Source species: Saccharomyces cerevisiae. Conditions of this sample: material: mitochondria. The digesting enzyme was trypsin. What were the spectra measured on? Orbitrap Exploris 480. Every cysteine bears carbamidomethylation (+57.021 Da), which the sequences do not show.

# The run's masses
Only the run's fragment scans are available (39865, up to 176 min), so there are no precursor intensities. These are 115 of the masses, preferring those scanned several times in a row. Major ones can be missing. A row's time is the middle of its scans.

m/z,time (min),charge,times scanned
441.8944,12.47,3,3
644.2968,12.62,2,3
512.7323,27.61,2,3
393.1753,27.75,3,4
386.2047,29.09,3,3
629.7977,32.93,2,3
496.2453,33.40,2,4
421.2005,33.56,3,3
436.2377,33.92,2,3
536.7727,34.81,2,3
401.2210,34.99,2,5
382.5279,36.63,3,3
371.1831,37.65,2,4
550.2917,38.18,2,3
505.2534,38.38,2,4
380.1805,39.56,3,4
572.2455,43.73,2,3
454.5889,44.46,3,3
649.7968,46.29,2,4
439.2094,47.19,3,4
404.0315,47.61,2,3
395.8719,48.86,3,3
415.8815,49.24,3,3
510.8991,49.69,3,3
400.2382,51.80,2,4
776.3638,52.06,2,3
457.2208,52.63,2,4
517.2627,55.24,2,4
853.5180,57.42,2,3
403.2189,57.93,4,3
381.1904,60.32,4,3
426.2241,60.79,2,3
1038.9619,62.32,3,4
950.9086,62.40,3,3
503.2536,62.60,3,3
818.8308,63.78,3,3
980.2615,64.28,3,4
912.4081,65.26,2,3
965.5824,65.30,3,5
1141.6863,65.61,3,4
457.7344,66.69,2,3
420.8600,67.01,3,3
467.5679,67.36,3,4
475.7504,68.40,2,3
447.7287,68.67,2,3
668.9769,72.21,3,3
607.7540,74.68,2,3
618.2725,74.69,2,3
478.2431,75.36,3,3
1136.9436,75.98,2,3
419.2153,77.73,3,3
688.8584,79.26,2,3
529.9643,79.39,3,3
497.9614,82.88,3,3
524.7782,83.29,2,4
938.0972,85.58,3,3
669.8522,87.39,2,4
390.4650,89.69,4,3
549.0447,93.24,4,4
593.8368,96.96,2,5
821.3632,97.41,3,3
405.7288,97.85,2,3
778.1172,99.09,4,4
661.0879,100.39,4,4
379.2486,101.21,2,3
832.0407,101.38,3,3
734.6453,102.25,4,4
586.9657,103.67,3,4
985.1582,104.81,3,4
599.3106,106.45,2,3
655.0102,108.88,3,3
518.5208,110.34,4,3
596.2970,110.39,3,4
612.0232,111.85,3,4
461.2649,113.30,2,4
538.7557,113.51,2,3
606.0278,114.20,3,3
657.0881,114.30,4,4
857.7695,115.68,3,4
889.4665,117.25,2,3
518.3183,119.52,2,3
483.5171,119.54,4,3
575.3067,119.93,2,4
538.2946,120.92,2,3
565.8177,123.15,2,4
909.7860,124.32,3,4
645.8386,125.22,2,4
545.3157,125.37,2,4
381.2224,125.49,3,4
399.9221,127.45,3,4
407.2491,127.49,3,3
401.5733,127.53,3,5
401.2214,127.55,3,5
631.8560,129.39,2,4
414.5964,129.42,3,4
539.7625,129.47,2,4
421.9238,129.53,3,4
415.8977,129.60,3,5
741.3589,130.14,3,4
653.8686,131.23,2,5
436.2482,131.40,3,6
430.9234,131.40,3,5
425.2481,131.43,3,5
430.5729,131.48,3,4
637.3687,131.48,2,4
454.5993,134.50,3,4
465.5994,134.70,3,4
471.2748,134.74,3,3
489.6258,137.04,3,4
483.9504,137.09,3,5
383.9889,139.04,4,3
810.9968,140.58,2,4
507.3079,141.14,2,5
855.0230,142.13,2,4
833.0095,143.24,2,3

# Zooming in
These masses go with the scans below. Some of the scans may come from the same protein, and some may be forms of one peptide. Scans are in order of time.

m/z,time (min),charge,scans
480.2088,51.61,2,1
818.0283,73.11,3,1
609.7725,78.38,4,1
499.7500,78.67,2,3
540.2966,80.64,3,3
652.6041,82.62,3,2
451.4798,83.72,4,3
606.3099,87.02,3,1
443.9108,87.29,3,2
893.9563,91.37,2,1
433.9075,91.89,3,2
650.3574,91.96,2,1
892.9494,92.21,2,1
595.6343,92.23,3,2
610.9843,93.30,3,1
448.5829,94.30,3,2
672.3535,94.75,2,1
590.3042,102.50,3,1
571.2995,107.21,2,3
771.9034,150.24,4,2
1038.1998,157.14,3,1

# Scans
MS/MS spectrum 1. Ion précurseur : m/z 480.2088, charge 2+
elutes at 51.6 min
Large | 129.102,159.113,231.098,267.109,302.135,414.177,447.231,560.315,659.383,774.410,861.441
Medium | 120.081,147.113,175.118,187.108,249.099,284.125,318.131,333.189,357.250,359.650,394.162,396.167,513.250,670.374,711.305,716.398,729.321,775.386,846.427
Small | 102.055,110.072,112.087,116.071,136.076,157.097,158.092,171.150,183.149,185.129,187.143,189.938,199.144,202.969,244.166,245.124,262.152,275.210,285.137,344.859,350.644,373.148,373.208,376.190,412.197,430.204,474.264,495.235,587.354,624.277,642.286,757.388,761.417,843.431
Match: EHFVESPD - 0.98
Protein: Probable 2-methylcitrate dehydratase (PDH1, Q12428)
Fragment annotation:
ion	m/z
y2	231.098
y3	318.131
b2	267.109
b3	414.177
b4	513.250
b5	642.286
b6	729.321
b2-H2O	249.099
b3-H2O	396.167
b4-H2O	495.235
b5-H2O	624.277
b6-H2O	711.305
a1	102.055
immonium H	110.072
immonium F	120.081

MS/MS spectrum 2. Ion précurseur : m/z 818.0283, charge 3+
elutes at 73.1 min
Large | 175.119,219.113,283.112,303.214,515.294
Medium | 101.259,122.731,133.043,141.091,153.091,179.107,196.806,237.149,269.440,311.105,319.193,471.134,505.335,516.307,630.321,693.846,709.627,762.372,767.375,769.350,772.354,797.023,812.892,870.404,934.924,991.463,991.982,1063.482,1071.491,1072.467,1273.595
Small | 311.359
Match: M[Oxidation]YCIEDTHLTQNYHDPDKR - 0.99
Protein: Probable 2-methylcitrate dehydratase (PDH1, Q12428)
Fragment annotation:
ion	m/z
y1	175.119
y2	303.214
y4	515.294
y5	630.321
y6	767.375
y10	1273.595
y11++	693.846
y12++	762.372
y13++	812.892
y14++	870.404
y15++	934.924
y16++	991.463
y17++	1071.491
b2	311.105
b3	471.134
a2	283.112
immonium C(cam)	133.043

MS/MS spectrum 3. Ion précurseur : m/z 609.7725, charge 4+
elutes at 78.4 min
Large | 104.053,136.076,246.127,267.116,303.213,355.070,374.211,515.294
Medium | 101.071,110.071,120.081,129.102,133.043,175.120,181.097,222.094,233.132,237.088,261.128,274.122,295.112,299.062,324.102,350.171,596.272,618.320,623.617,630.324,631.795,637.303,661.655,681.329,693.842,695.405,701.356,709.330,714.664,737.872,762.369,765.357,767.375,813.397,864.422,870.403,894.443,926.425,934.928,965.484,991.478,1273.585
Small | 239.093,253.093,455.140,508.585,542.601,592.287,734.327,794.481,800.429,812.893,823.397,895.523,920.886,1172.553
Compared with scan 2, the neutral mass is about 16.00 Da lighter. The peaks in common include scan 2's y6, y10, y11++, y12++, y13++, y14++, y15++ and y16++. Shifted by that mass: scan 2's b2 to 295.112, b3 to 455.140.
Match: MYCIEDTHLTQNYHDPDKR - 0.99
Protein: Probable 2-methylcitrate dehydratase (PDH1, Q12428)
Fragment annotation:
ion	m/z
y1	175.120
y2	303.213
y4	515.294
y5	630.324
y6	767.375
y9	1172.553
y10	1273.585
y10++	637.303
y11++	693.842
y12++	762.369
y12+++	508.585
y13++	812.893
y14++	870.403
y15++	934.928
y15+++	623.617
y16++	991.478
y17+++	714.664
b2	295.112
b3	455.140
y15-NH3++	926.425
a2	267.116
internal CI-CO	246.127
internal HD	253.093
internal CI	274.122
internal YC	324.102
immonium Q	101.071
immonium M	104.053
immonium H	110.071
immonium C(cam)	133.043
immonium Y	136.076
y13++ isotope	813.397

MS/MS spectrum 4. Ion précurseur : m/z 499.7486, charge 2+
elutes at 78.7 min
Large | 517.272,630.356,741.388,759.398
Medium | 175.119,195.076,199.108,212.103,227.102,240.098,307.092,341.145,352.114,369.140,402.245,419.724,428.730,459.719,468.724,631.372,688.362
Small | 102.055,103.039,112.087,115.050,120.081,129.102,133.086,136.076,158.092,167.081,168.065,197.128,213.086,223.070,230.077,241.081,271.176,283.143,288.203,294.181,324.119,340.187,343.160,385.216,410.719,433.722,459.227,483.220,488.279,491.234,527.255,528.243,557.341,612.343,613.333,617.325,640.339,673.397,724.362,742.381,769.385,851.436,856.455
Match: [Formyl]-NPEIDNLR - 0.85
Protein: Probable 2-methylcitrate dehydratase (PDH1, Q12428)
Fragment annotation:
ion	m/z
y1	175.119
y2	288.203
y3	402.245
y4	517.272
y5	630.356
y6	759.398
y7	856.455
y7++	428.730
b2	240.098
b3	369.140
y1-NH3	158.092
y2-NH3	271.176
y3-NH3	385.216
y5-H2O	612.343
y5-NH3	613.333
y6-H2O	741.388
y7-H2O++	419.724
b2-NH3	223.070
b3-NH3	352.114
a1	115.050
a2	212.103
a3	341.145
parent-NH3++	491.234
internal PE-CO	199.108
internal PE	227.102
internal DN	230.077
internal PEI	340.187
internal IDN	343.160
immonium E	102.055
immonium R-NH3	112.087

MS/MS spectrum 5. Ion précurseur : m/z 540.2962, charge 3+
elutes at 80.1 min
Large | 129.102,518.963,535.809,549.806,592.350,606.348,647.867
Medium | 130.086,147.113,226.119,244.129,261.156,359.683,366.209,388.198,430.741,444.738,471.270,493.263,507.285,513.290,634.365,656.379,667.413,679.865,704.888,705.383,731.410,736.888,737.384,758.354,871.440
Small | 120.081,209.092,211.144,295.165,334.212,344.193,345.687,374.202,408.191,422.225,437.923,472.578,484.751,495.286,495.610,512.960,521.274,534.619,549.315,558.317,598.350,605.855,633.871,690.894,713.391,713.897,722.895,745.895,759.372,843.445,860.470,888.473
Match: FRREEGIPLLM[Oxidation]NK - 0.99
Protein: Probable 2-methylcitrate dehydratase (PDH1, Q12428)
Fragment annotation:
ion	m/z
y1	147.113
y2	261.156
y3	408.191
y4	521.274
y5	634.365
y6	731.410
y6++	366.209
b4++	295.165
b5++	359.683
b6++	388.198
b7	888.473
b7++	444.738
b8++	493.263
b9++	549.806
b10++	606.348
b11++	679.865
b12++	736.888
y1-H2O	129.102
y1-NH3	130.086
y2-NH3	244.129
y3-CH4SO	344.193
y6-CH4SO	667.413
y6-CH4SO++	334.212
b6-NH3	758.354
b7-NH3	871.440
b8-NH3++	484.751
a7	860.470
parent-CH4SO+++	518.963
parent-NH3+++	534.619
internal IP	211.144
immonium F	120.081
b12++ isotope	737.384

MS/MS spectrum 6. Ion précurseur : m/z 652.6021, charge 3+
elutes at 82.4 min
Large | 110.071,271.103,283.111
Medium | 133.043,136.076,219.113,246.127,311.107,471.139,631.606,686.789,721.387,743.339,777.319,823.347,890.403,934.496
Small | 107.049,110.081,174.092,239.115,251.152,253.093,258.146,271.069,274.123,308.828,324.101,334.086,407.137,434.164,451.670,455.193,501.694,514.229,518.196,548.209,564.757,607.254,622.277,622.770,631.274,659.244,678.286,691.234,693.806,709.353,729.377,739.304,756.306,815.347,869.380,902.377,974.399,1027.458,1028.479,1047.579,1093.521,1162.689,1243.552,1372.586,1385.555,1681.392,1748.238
Relative to scan 2, this peptide measures about 496.28 Da lighter. Recurring here: that scan's b2 and b3. Shifted by that mass, divided by the ion's charge: scan 2's y6 to 271.103 (y2 here), y10 to 777.319 (y6 here), y12++ to 514.229 (y8++ here), y13++ to 564.757 (y9++ here), y14++ to 622.277 (y10++ here).
Match: M[Oxidation]YCIEDTHLTQNYHD - 0.99
Protein: Probable 2-methylcitrate dehydratase (PDH1, Q12428)
Fragment annotation:
ion	m/z
y2	271.103
y3	434.164
y4	548.209
y6	777.319
y7	890.403
y8	1027.458
y8++	514.229
y9++	564.757
y10	1243.552
y10++	622.277
y11	1372.586
y11++	686.789
y12++	743.339
y13++	823.347
b2	311.107
b3	471.139
y2-H2O	253.093
y5-NH3	659.244
y11-NH3++	678.286
b3-CH4SO	407.137
a2	283.111
internal TH	239.115
internal CI-CO	246.127
internal HL	251.152
internal CI	274.123
internal YC	324.101
immonium H	110.071
immonium C(cam)	133.043
immonium Y	136.076

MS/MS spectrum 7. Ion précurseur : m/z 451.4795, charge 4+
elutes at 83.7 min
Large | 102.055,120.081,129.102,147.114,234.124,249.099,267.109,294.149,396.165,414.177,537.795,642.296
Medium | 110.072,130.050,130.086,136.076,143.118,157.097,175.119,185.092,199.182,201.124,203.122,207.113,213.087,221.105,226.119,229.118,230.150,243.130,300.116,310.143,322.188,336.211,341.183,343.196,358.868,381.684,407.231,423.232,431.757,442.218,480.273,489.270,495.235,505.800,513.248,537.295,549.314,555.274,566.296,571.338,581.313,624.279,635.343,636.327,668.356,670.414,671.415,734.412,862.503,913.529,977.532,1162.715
Against scan 1, this peptide measures about 843.49 Da heavier. The peaks in common include that scan's b2, b3 and b4.
Match: EHFVESPDKVDLIM[Oxidation]K - 0.99
Protein: Probable 2-methylcitrate dehydratase (PDH1, Q12428)
Fragment annotation:
ion	m/z
y1	147.114
y2	294.149
y3	407.231
y5	635.343
y6	734.412
y7	862.503
y7++	431.757
y8	977.532
y8++	489.270
y9++	537.795
y9+++	358.868
y10++	581.313
b2	267.109
b3	414.177
b4	513.248
y1-H2O	129.102
y1-NH3	130.086
y2-CH4SO	230.150
y6-CH4SO	670.414
y9-CH4SO++	505.800
y10-CH4SO++	549.314
b2-H2O	249.099
b3-H2O	396.165
b4-H2O	495.235
b5-H2O	624.279
a1	102.055
internal SP-CO	157.097
internal SP	185.092
internal VE-CO	201.124
internal PD	213.087
internal VE	229.118
internal PDK	341.183
internal DKV	343.196
internal PDKVD	555.274
immonium H	110.072
immonium F	120.081

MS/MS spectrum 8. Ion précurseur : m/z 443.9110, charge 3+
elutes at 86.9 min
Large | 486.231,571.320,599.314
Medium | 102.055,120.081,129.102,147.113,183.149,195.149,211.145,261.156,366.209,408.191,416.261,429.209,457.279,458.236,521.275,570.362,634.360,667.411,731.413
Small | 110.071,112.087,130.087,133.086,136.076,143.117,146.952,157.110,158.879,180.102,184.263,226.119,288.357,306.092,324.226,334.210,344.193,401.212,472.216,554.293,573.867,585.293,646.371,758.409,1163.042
Match: RE[Methyl]EGIPLLM[Oxidation]NK - 0.40; or REE[Methyl]GIPLLM[Oxidation]NK - 0.40; or R[Methyl]EEGIPLLM[Oxidation]NK - 0.10
The site of the modification is ambiguous.
Protein: Probable 2-methylcitrate dehydratase (PDH1, Q12428)
Fragment annotation, taking the likeliest candidate:
ion	m/z
y1	147.113
y2	261.156
y3	408.191
y4	521.275
y5	634.360
y6	731.413
y6++	366.209
y9+++	344.193
b3	429.209
b4	486.231
b5	599.314
y1-H2O	129.102
y1-NH3	130.087
y4-CH4SO	457.279
y5-CH4SO	570.362
y6-CH4SO	667.411
y6-CH4SO++	334.210
a3	401.212
a4	458.236
a5	571.320
internal IP-CO	183.149
internal IP	211.145
internal IPL	324.226
immonium E	102.055
immonium R-NH3	112.087

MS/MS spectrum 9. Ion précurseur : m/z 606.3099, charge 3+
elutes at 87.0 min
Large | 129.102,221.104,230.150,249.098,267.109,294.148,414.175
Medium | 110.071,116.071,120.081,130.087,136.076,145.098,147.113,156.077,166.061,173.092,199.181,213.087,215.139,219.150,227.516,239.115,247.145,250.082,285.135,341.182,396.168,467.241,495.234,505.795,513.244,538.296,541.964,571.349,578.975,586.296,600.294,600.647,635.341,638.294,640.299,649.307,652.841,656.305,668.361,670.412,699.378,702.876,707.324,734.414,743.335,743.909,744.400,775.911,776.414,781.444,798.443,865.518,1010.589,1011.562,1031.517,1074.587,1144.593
Compared with scan 7, this peptide measures about 14.02 Da heavier. Recurring here: that scan's b2, b3, b4, y1, y2, y5 and y6.
Match: EHFVE[Methyl]SPDKVDLIM[Oxidation]K - 0.90
Protein: Probable 2-methylcitrate dehydratase (PDH1, Q12428)
Fragment annotation:
ion	m/z
y1	147.113
y2	294.148
y5	635.341
y6	734.414
y9	1074.587
y11++	652.841
y13++	775.911
b2	267.109
b3	414.175
b4	513.244
b5	656.305
b6	743.335
b11++	649.307
y1-H2O	129.102
y1-NH3	130.087
y2-CH4SO	230.150
y6-CH4SO	670.412
y9-CH4SO	1010.589
y10-NH3	1144.593
y13-CH4SO++	743.909
b2-H2O	249.098
b3-H2O	396.168
b4-H2O	495.234
b5-H2O	638.294
b11-H2O++	640.299
a2	239.115
internal PD	213.087
internal FV-CO	219.150
internal FV	247.145
internal HF	285.135
internal PDK	341.182
internal PDKVDL	668.361
immonium H	110.071
immonium F	120.081
y13++ isotope	776.414

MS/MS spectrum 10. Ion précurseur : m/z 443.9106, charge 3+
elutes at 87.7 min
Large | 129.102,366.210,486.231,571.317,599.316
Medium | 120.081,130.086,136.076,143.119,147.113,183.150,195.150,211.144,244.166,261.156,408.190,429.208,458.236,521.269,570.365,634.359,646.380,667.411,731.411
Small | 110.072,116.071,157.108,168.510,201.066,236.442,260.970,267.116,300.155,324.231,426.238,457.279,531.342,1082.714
Match: RE[Methyl]EGIPLLM[Oxidation]NK - 0.40; or REE[Methyl]GIPLLM[Oxidation]NK - 0.40; or R[Methyl]EEGIPLLM[Oxidation]NK - 0.10
The site of the modification is ambiguous.
Protein: Probable 2-methylcitrate dehydratase (PDH1, Q12428)
Fragment annotation, taking the likeliest candidate:
ion	m/z
y1	147.113
y2	261.156
y3	408.190
y4	521.269
y5	634.359
y6	731.411
y6++	366.210
b3	429.208
b4	486.231
b5	599.316
y1-H2O	129.102
y1-NH3	130.086
y4-CH4SO	457.279
y6-CH4SO	667.411
a4	458.236
a5	571.317
internal IP-CO	183.150
internal IP	211.144
internal EGI	300.155

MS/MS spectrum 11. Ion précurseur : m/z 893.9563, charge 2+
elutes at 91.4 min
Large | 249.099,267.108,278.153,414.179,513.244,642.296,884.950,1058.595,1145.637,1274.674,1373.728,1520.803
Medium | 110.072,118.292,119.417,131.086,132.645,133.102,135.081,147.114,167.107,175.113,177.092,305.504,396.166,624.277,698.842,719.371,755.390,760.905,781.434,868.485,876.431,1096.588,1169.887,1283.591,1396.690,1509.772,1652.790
Relative to scan 7, the neutral mass is about 15.99 Da lighter. The peaks in common include that scan's b2, b3, b4 and y1. Moved by the same mass: scan 7's y2 to 278.153.
Match: EHFVESPDKVDLIMK - 0.99
Protein: Probable 2-methylcitrate dehydratase (PDH1, Q12428)
Fragment annotation:
ion	m/z
y1	147.114
y2	278.153
y9	1058.595
y10	1145.637
y11	1274.674
y12	1373.728
y13	1520.803
y13++	760.905
b2	267.108
b3	414.179
b4	513.244
b5	642.296
b11	1283.591
b12	1396.690
b12++	698.842
b13	1509.772
b13++	755.390
b2-H2O	249.099
b3-H2O	396.166
b5-H2O	624.277
parent-H2O++	884.950
immonium H	110.072

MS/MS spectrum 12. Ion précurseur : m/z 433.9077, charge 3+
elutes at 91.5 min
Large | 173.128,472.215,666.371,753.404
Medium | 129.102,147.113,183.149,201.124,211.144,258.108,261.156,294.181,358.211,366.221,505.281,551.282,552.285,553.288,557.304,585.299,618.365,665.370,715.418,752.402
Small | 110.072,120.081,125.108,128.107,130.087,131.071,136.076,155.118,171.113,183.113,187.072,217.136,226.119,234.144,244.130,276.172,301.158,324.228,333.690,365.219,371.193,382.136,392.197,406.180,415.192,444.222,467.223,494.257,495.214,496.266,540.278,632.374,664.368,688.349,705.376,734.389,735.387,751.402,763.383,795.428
Match: REEGIPLLMNK - 0.99
Protein: Probable 2-methylcitrate dehydratase (PDH1, Q12428)
Fragment annotation:
ion	m/z
y1	147.113
y2	261.156
y3	392.197
y4	505.281
y5	618.365
y6	715.418
y6++	358.211
b3	415.192
b4	472.215
b5	585.299
b7	795.428
y1-H2O	129.102
y1-NH3	130.087
y2-NH3	244.130
a4	444.222
a5	557.304
internal IPL	324.228

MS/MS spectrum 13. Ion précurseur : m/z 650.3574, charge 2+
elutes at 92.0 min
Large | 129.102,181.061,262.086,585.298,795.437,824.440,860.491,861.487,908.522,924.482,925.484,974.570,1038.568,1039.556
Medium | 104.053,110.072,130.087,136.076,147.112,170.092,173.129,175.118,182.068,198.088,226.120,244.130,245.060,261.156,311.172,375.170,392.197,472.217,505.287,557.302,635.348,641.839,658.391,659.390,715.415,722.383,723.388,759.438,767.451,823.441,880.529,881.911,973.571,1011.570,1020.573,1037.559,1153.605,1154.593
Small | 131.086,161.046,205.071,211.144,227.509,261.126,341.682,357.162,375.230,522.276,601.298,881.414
Same neutral mass as scan 12, in a different charge state and at about the same time. The peaks in common include scan 12's b4, b5, b7, y1, y2, y3, y4 and y6.
Match: REEGIPLLMNK - 0.99
Protein: Probable 2-methylcitrate dehydratase (PDH1, Q12428)
Fragment annotation:
ion	m/z
y1	147.112
y2	261.156
y3	392.197
y4	505.287
y6	715.415
b4	472.217
b5	585.298
b6++	341.682
b7	795.437
b8	908.522
b9	1039.556
b10	1153.605
y1-H2O	129.102
y1-NH3	130.087
y2-NH3	244.130
y3-NH3	375.170
a5	557.302
a8	880.529
a9	1011.570
parent-NH3++	641.839
immonium M	104.053

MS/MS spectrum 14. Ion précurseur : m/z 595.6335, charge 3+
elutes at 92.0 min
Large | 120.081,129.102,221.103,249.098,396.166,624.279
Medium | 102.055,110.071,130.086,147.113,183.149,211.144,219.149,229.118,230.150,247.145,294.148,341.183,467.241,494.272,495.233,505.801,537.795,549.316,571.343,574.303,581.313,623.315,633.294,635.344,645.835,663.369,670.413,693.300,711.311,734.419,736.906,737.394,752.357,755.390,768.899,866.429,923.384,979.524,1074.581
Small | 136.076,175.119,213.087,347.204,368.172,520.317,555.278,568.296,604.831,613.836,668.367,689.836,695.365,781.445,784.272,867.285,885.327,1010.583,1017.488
Against scan 7, this peptide measures about 18.01 Da lighter. Shared peaks include that scan's y1, y2, y5, y6, y9++ and y10++. Moved by the same mass: scan 7's b2 to 249.098, b3 to 396.166, b4 to 495.233.
Match: [Glu->pyro-Glu]-EHFVESPDKVDLIM[Oxidation]K - 0.75
Protein: Probable 2-methylcitrate dehydratase (PDH1, Q12428), if the peptide is right
Fragment annotation:
ion	m/z
y1	147.113
y2	294.148
y4	520.317
y5	635.344
y6	734.419
y9	1074.581
y9++	537.795
y10++	581.313
y11++	645.835
y12++	695.365
y13++	768.899
b2	249.098
b3	396.166
b4	495.233
b5	624.279
b6	711.311
b8	923.384
b11++	633.294
b12++	689.836
y1-H2O	129.102
y1-NH3	130.086
y2-CH4SO	230.150
y5-CH4SO	571.343
y6-CH4SO	670.413
y9-CH4SO	1010.583
y9-CH4SO++	505.801
y10-CH4SO++	549.316
y11-CH4SO++	613.836
y12-CH4SO++	663.369
y13-CH4SO++	736.906
b6-H2O	693.300
a2	221.103
a3	368.172
a4	467.241
parent-CH4SO+++	574.303
internal PD	213.087
internal FV-CO	219.149
internal VE	229.118
internal FV	247.145
internal PDK	341.183
internal PDKVD	555.278
immonium E	102.055
immonium H	110.071
immonium F	120.081

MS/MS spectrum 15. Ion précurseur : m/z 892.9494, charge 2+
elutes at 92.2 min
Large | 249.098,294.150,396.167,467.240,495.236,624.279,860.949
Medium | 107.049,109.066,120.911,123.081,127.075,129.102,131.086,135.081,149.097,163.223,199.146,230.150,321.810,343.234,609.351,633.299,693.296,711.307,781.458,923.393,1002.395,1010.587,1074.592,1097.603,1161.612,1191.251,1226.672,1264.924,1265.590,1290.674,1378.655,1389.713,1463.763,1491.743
Compared with scan 7, this peptide measures about 18.00 Da lighter. The peaks in common include scan 7's y2. Moved by the same mass: scan 7's b2 to 249.098, b3 to 396.167, b4 to 495.236.
Match: [Glu->pyro-Glu]-EHFVESPDKVDLIM[Oxidation]K - 0.75
Protein: Probable 2-methylcitrate dehydratase (PDH1, Q12428), if the peptide is right
Fragment annotation:
ion	m/z
y2	294.150
y9	1074.592
y10	1161.612
y11	1290.674
y12	1389.713
b2	249.098
b3	396.167
b4	495.236
b5	624.279
b6	711.307
b8	923.393
b11	1265.590
b11++	633.299
b12	1378.655
b13	1491.743
y1-H2O	129.102
y2-CH4SO	230.150
y3-CH4SO	343.234
y9-CH4SO	1010.587
y11-CH4SO	1226.672
b6-H2O	693.296
a4	467.240
a13	1463.763
parent-CH4SO++	860.949

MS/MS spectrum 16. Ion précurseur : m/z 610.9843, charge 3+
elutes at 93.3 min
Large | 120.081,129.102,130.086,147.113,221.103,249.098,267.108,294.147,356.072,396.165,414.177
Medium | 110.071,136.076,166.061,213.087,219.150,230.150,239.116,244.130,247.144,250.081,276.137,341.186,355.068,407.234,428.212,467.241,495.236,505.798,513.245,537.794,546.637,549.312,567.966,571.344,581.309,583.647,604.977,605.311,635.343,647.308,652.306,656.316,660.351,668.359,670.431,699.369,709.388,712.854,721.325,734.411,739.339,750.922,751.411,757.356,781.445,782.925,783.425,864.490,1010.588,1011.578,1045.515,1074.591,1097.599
Match: no peptide assigned

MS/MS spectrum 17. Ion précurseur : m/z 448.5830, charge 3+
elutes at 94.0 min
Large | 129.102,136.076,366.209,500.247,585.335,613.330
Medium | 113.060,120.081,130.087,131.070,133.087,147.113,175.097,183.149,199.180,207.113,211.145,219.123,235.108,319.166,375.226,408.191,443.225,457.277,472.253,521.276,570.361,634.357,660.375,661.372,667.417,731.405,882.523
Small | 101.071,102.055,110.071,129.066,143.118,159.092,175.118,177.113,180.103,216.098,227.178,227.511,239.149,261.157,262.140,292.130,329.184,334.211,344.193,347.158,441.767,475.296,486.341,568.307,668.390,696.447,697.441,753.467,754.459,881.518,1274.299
Match: RE[Methyl]E[Methyl]GIPLLM[Oxidation]NK - 0.45; or R[Methyl]E[Methyl]EGIPLLM[Oxidation]NK - 0.25; or R[Methyl]EE[Methyl]GIPLLM[Oxidation]NK - 0.20
The site of the modification is ambiguous.
Protein: Probable 2-methylcitrate dehydratase (PDH1, Q12428)
Fragment annotation, taking the likeliest candidate:
ion	m/z
y1	147.113
y2	261.157
y3	408.191
y4	521.276
y5	634.357
y6	731.405
y6++	366.209
b3	443.225
b4	500.247
b5	613.330
y1-H2O	129.102
y1-NH3	130.087
y3-CH4SO	344.193
y4-CH4SO	457.277
y5-CH4SO	570.361
y6-CH4SO	667.417
y6-CH4SO++	334.211
a4	472.253
a5	585.335

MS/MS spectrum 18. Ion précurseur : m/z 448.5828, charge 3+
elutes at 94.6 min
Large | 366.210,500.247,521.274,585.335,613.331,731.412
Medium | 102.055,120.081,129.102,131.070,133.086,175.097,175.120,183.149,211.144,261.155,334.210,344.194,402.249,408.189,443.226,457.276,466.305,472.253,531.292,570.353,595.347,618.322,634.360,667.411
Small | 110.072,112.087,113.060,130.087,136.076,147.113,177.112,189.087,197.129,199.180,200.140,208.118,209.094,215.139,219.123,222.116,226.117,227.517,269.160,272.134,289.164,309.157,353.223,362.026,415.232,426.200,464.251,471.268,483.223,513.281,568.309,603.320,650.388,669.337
Match: RE[Methyl]E[Methyl]GIPLLM[Oxidation]NK - 0.45; or R[Methyl]E[Methyl]EGIPLLM[Oxidation]NK - 0.25; or R[Methyl]EE[Methyl]GIPLLM[Oxidation]NK - 0.20
The site of the modification is ambiguous.
Protein: Probable 2-methylcitrate dehydratase (PDH1, Q12428)
Fragment annotation, taking the likeliest candidate:
ion	m/z
y1	147.113
y2	261.155
y3	408.189
y4	521.274
y5	634.360
y6	731.412
y6++	366.210
b3	443.226
b3++	222.116
b4	500.247
b5	613.331
y1-H2O	129.102
y1-NH3	130.087
y3-CH4SO	344.194
y4-CH4SO	457.276
y6-CH4SO	667.411
y6-CH4SO++	334.210
b3-NH3	426.200
b4-NH3	483.223
a3	415.232
a4	472.253
a5	585.335
internal IP-CO	183.149
internal IP	211.144
immonium R-NH3	112.087

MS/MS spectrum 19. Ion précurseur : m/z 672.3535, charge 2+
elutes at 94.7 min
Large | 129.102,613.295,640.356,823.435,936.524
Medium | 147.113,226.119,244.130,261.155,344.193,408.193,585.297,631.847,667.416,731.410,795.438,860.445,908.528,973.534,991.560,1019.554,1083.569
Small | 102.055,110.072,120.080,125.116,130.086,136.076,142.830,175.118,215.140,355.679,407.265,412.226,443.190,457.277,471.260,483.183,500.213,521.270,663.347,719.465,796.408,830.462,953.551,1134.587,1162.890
Compared with scan 13, this peptide measures about 43.99 Da heavier. Recurring here: that scan's y1 and y2. Shifted by that mass: that scan's b9 to 1083.569.
Match: [Formyl]-REEGIPLLM[Oxidation]NK - 0.80
Protein: Probable 2-methylcitrate dehydratase (PDH1, Q12428), if the peptide is right
Fragment annotation:
ion	m/z
y1	147.113
y2	261.155
y3	408.193
y4	521.270
y6	731.410
b3	443.190
b4	500.213
b5	613.295
b6++	355.679
b7	823.435
b7++	412.226
b8	936.524
b9	1083.569
y1-H2O	129.102
y1-NH3	130.086
y2-NH3	244.130
y3-CH4SO	344.193
y4-CH4SO	457.277
y6-CH4SO	667.416
b4-NH3	483.183
b9-CH4SO	1019.554
a7	795.438
a8	908.528
parent-CH4SO++	640.356
parent-H2O++	663.347
immonium E	102.055

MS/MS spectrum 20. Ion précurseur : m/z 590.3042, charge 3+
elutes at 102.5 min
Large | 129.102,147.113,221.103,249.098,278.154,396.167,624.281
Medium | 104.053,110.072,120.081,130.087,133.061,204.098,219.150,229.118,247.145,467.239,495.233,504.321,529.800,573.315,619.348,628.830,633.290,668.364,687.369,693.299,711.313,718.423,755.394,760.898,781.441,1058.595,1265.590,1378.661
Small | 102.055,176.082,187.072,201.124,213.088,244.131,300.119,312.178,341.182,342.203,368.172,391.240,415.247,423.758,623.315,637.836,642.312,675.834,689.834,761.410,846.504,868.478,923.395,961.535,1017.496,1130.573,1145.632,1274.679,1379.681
Against scan 11, the neutral mass is about 18.01 Da lighter. Shared peaks include that scan's y1, y2, y9, y10, y11 and y13++. Moved by the same mass: scan 11's b2 to 249.098, b3 to 396.167, b4 to 495.233, b5 to 624.281, b11 to 1265.590.
Match: [Glu->pyro-Glu]-EHFVESPDKVDLIMK - 0.75
Protein: Probable 2-methylcitrate dehydratase (PDH1, Q12428), if the peptide is right
Fragment annotation:
ion	m/z
y1	147.113
y2	278.154
y3	391.240
y4	504.321
y5	619.348
y6	718.423
y7	846.504
y7++	423.758
y8	961.535
y9	1058.595
y9++	529.800
y10	1145.632
y10++	573.315
y11	1274.679
y11++	637.836
y12++	687.369
y13++	760.898
b2	249.098
b3	396.167
b4	495.233
b5	624.281
b6	711.313
b8	923.395
b11	1265.590
b11++	633.290
b12	1378.661
b12++	689.834
y1-H2O	129.102
y1-NH3	130.087
y7-NH3++	415.247
y11-H2O++	628.830
b6-H2O	693.299
a2	221.103
a3	368.172
a4	467.239
internal VE-CO	201.124
internal PD	213.088
internal FV-CO	219.150
internal VE	229.118
internal DK	244.131
internal FV	247.145
internal SPD	300.119
internal PDK	341.182
internal DLI	342.203
internal PDKVDL	668.364
immonium E	102.055
immonium M	104.053
immonium H	110.072
immonium F	120.081

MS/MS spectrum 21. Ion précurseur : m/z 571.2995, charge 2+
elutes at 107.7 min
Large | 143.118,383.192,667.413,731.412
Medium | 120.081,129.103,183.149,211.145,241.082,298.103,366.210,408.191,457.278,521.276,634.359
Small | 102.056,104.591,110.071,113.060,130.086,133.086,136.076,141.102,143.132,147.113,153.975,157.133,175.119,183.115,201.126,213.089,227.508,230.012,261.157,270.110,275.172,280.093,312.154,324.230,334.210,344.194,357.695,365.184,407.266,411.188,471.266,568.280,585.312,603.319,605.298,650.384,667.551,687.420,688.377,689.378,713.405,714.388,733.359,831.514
Relative to scan 5, the neutral mass is about 477.28 Da lighter. The peaks in common include scan 5's y1, y2, y3, y4, y5, y6 and y6++. Shifted by that mass: scan 5's b7 to 411.188 (b4 here).
Match: [Glu->pyro-Glu]-EEGIPLLM[Oxidation]NK - 0.75
Protein: Probable 2-methylcitrate dehydratase (PDH1, Q12428), if the peptide is right
Fragment annotation:
ion	m/z
y1	147.113
y2	261.157
y3	408.191
y4	521.276
y5	634.359
y6	731.412
y6++	366.210
b2	241.082
b3	298.103
b4	411.188
y1-H2O	129.103
y1-NH3	130.086
y3-CH4SO	344.194
y4-CH4SO	457.278
y6-CH4SO	667.413
y6-NH3	714.388
y6-CH4SO++	334.210
y6-NH3++	357.695
b3-H2O	280.093
b6-H2O	603.319
a2	213.089
a3	270.110
a4	383.192
internal IPL	324.230
internal PLLM[Oxidation]	471.266
immonium E	102.056

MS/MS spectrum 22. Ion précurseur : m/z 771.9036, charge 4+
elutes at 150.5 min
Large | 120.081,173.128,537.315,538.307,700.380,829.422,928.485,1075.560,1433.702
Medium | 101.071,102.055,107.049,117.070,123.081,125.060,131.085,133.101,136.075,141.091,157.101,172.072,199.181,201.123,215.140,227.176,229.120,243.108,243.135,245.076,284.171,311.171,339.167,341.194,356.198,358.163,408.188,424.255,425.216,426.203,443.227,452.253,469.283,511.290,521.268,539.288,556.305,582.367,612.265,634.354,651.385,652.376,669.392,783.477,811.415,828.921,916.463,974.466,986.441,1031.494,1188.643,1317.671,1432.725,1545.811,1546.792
Match: SIGNALLIELNDGTQLDEIFVEYPVGHK - 0.99
Protein: Probable 2-methylcitrate dehydratase (PDH1, Q12428)
Fragment annotation:
ion	m/z
y2	284.171
y3	341.194
y5	537.315
y6	700.380
y7	829.422
y8	928.485
y9	1075.560
y10	1188.643
y11	1317.671
y12	1432.725
y13	1545.811
y16++	916.463
b2	201.123
b5	443.227
b6	556.305
b7	669.392
y7-H2O	811.415
y14-NH3++	828.921
b5-H2O	425.216
b5-NH3	426.203
b6-H2O	538.307
b6-NH3	539.288
b7-H2O	651.385
b7-NH3	652.376
a2	173.128
internal GN	172.072
internal LL-CO	199.181
internal IE-CO	215.140
internal LL	227.176
internal LD	229.120
internal GNA	243.108
internal IE	243.135
internal DE	245.076
internal LDE	358.163
immonium Q	101.071
immonium E	102.055
immonium F	120.081
immonium Y	136.075

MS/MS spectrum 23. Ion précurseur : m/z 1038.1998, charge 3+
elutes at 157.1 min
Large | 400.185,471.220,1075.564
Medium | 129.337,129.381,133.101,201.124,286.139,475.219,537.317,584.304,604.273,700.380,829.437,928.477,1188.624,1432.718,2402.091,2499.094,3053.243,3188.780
Match: [Formyl]-SIGNALLIELNDGTQLDEIFVEYPVGHK - 0.40
Protein: Probable 2-methylcitrate dehydratase (PDH1, Q12428), if the peptide is right
Fragment annotation:
ion	m/z
y5	537.317
y6	700.380
y8	928.477
y9	1075.564
y10	1188.624
y12	1432.718
b3	286.139
b4	400.185
b5	471.220
b6	584.304
a2	201.124

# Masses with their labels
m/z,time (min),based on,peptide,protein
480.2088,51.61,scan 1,EHFVESPD,PDH1
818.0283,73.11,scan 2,M[Oxidation]YCIEDTHLTQNYHDPDKR,PDH1
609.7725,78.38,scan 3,MYCIEDTHLTQNYHDPDKR,PDH1
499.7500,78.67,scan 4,[Formyl]-NPEIDNLR,PDH1
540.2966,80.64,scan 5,FRREEGIPLLM[Oxidation]NK,PDH1
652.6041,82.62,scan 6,M[Oxidation]YCIEDTHLTQNYHD,PDH1
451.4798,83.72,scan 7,EHFVESPDKVDLIM[Oxidation]K,PDH1
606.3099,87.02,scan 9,EHFVE[Methyl]SPDKVDLIM[Oxidation]K,PDH1
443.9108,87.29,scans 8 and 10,RE[Methyl]EGIPLLM[Oxidation]NK (site uncertain),PDH1
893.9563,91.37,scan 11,EHFVESPDKVDLIMK,PDH1
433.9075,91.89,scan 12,REEGIPLLMNK,PDH1
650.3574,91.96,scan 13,REEGIPLLMNK,PDH1
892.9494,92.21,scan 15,[Glu->pyro-Glu]-EHFVESPDKVDLIM[Oxidation]K (uncertain),"PDH1, if the peptide is right"
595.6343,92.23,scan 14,[Glu->pyro-Glu]-EHFVESPDKVDLIM[Oxidation]K (uncertain),"PDH1, if the peptide is right"
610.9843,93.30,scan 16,no label,-
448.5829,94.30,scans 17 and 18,RE[Methyl]E[Methyl]GIPLLM[Oxidation]NK (site uncertain),PDH1
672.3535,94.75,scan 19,[Formyl]-REEGIPLLM[Oxidation]NK (uncertain),"PDH1, if the peptide is right"
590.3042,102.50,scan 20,[Glu->pyro-Glu]-EHFVESPDKVDLIMK (uncertain),"PDH1, if the peptide is right"
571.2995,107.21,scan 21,[Glu->pyro-Glu]-EEGIPLLM[Oxidation]NK (uncertain),"PDH1, if the peptide is right"
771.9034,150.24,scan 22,SIGNALLIELNDGTQLDEIFVEYPVGHK,PDH1
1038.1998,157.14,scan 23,[Formyl]-SIGNALLIELNDGTQLDEIFVEYPVGHK (only a guess),"PDH1, if the peptide is right"

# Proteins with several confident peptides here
- Scans 1, 2, 3, 4, 5, 6, 7, 8, 9, 10, 11, 12, 13, 17, 18 and 22: 8 peptides of Probable 2-methylcitrate dehydratase (PDH1, Q12428). These scans cover residues 404-411, 414-473 and 480-494 of its 516 residues. Scans 14, 15, 19, 20, 21 and 23 may belong here too.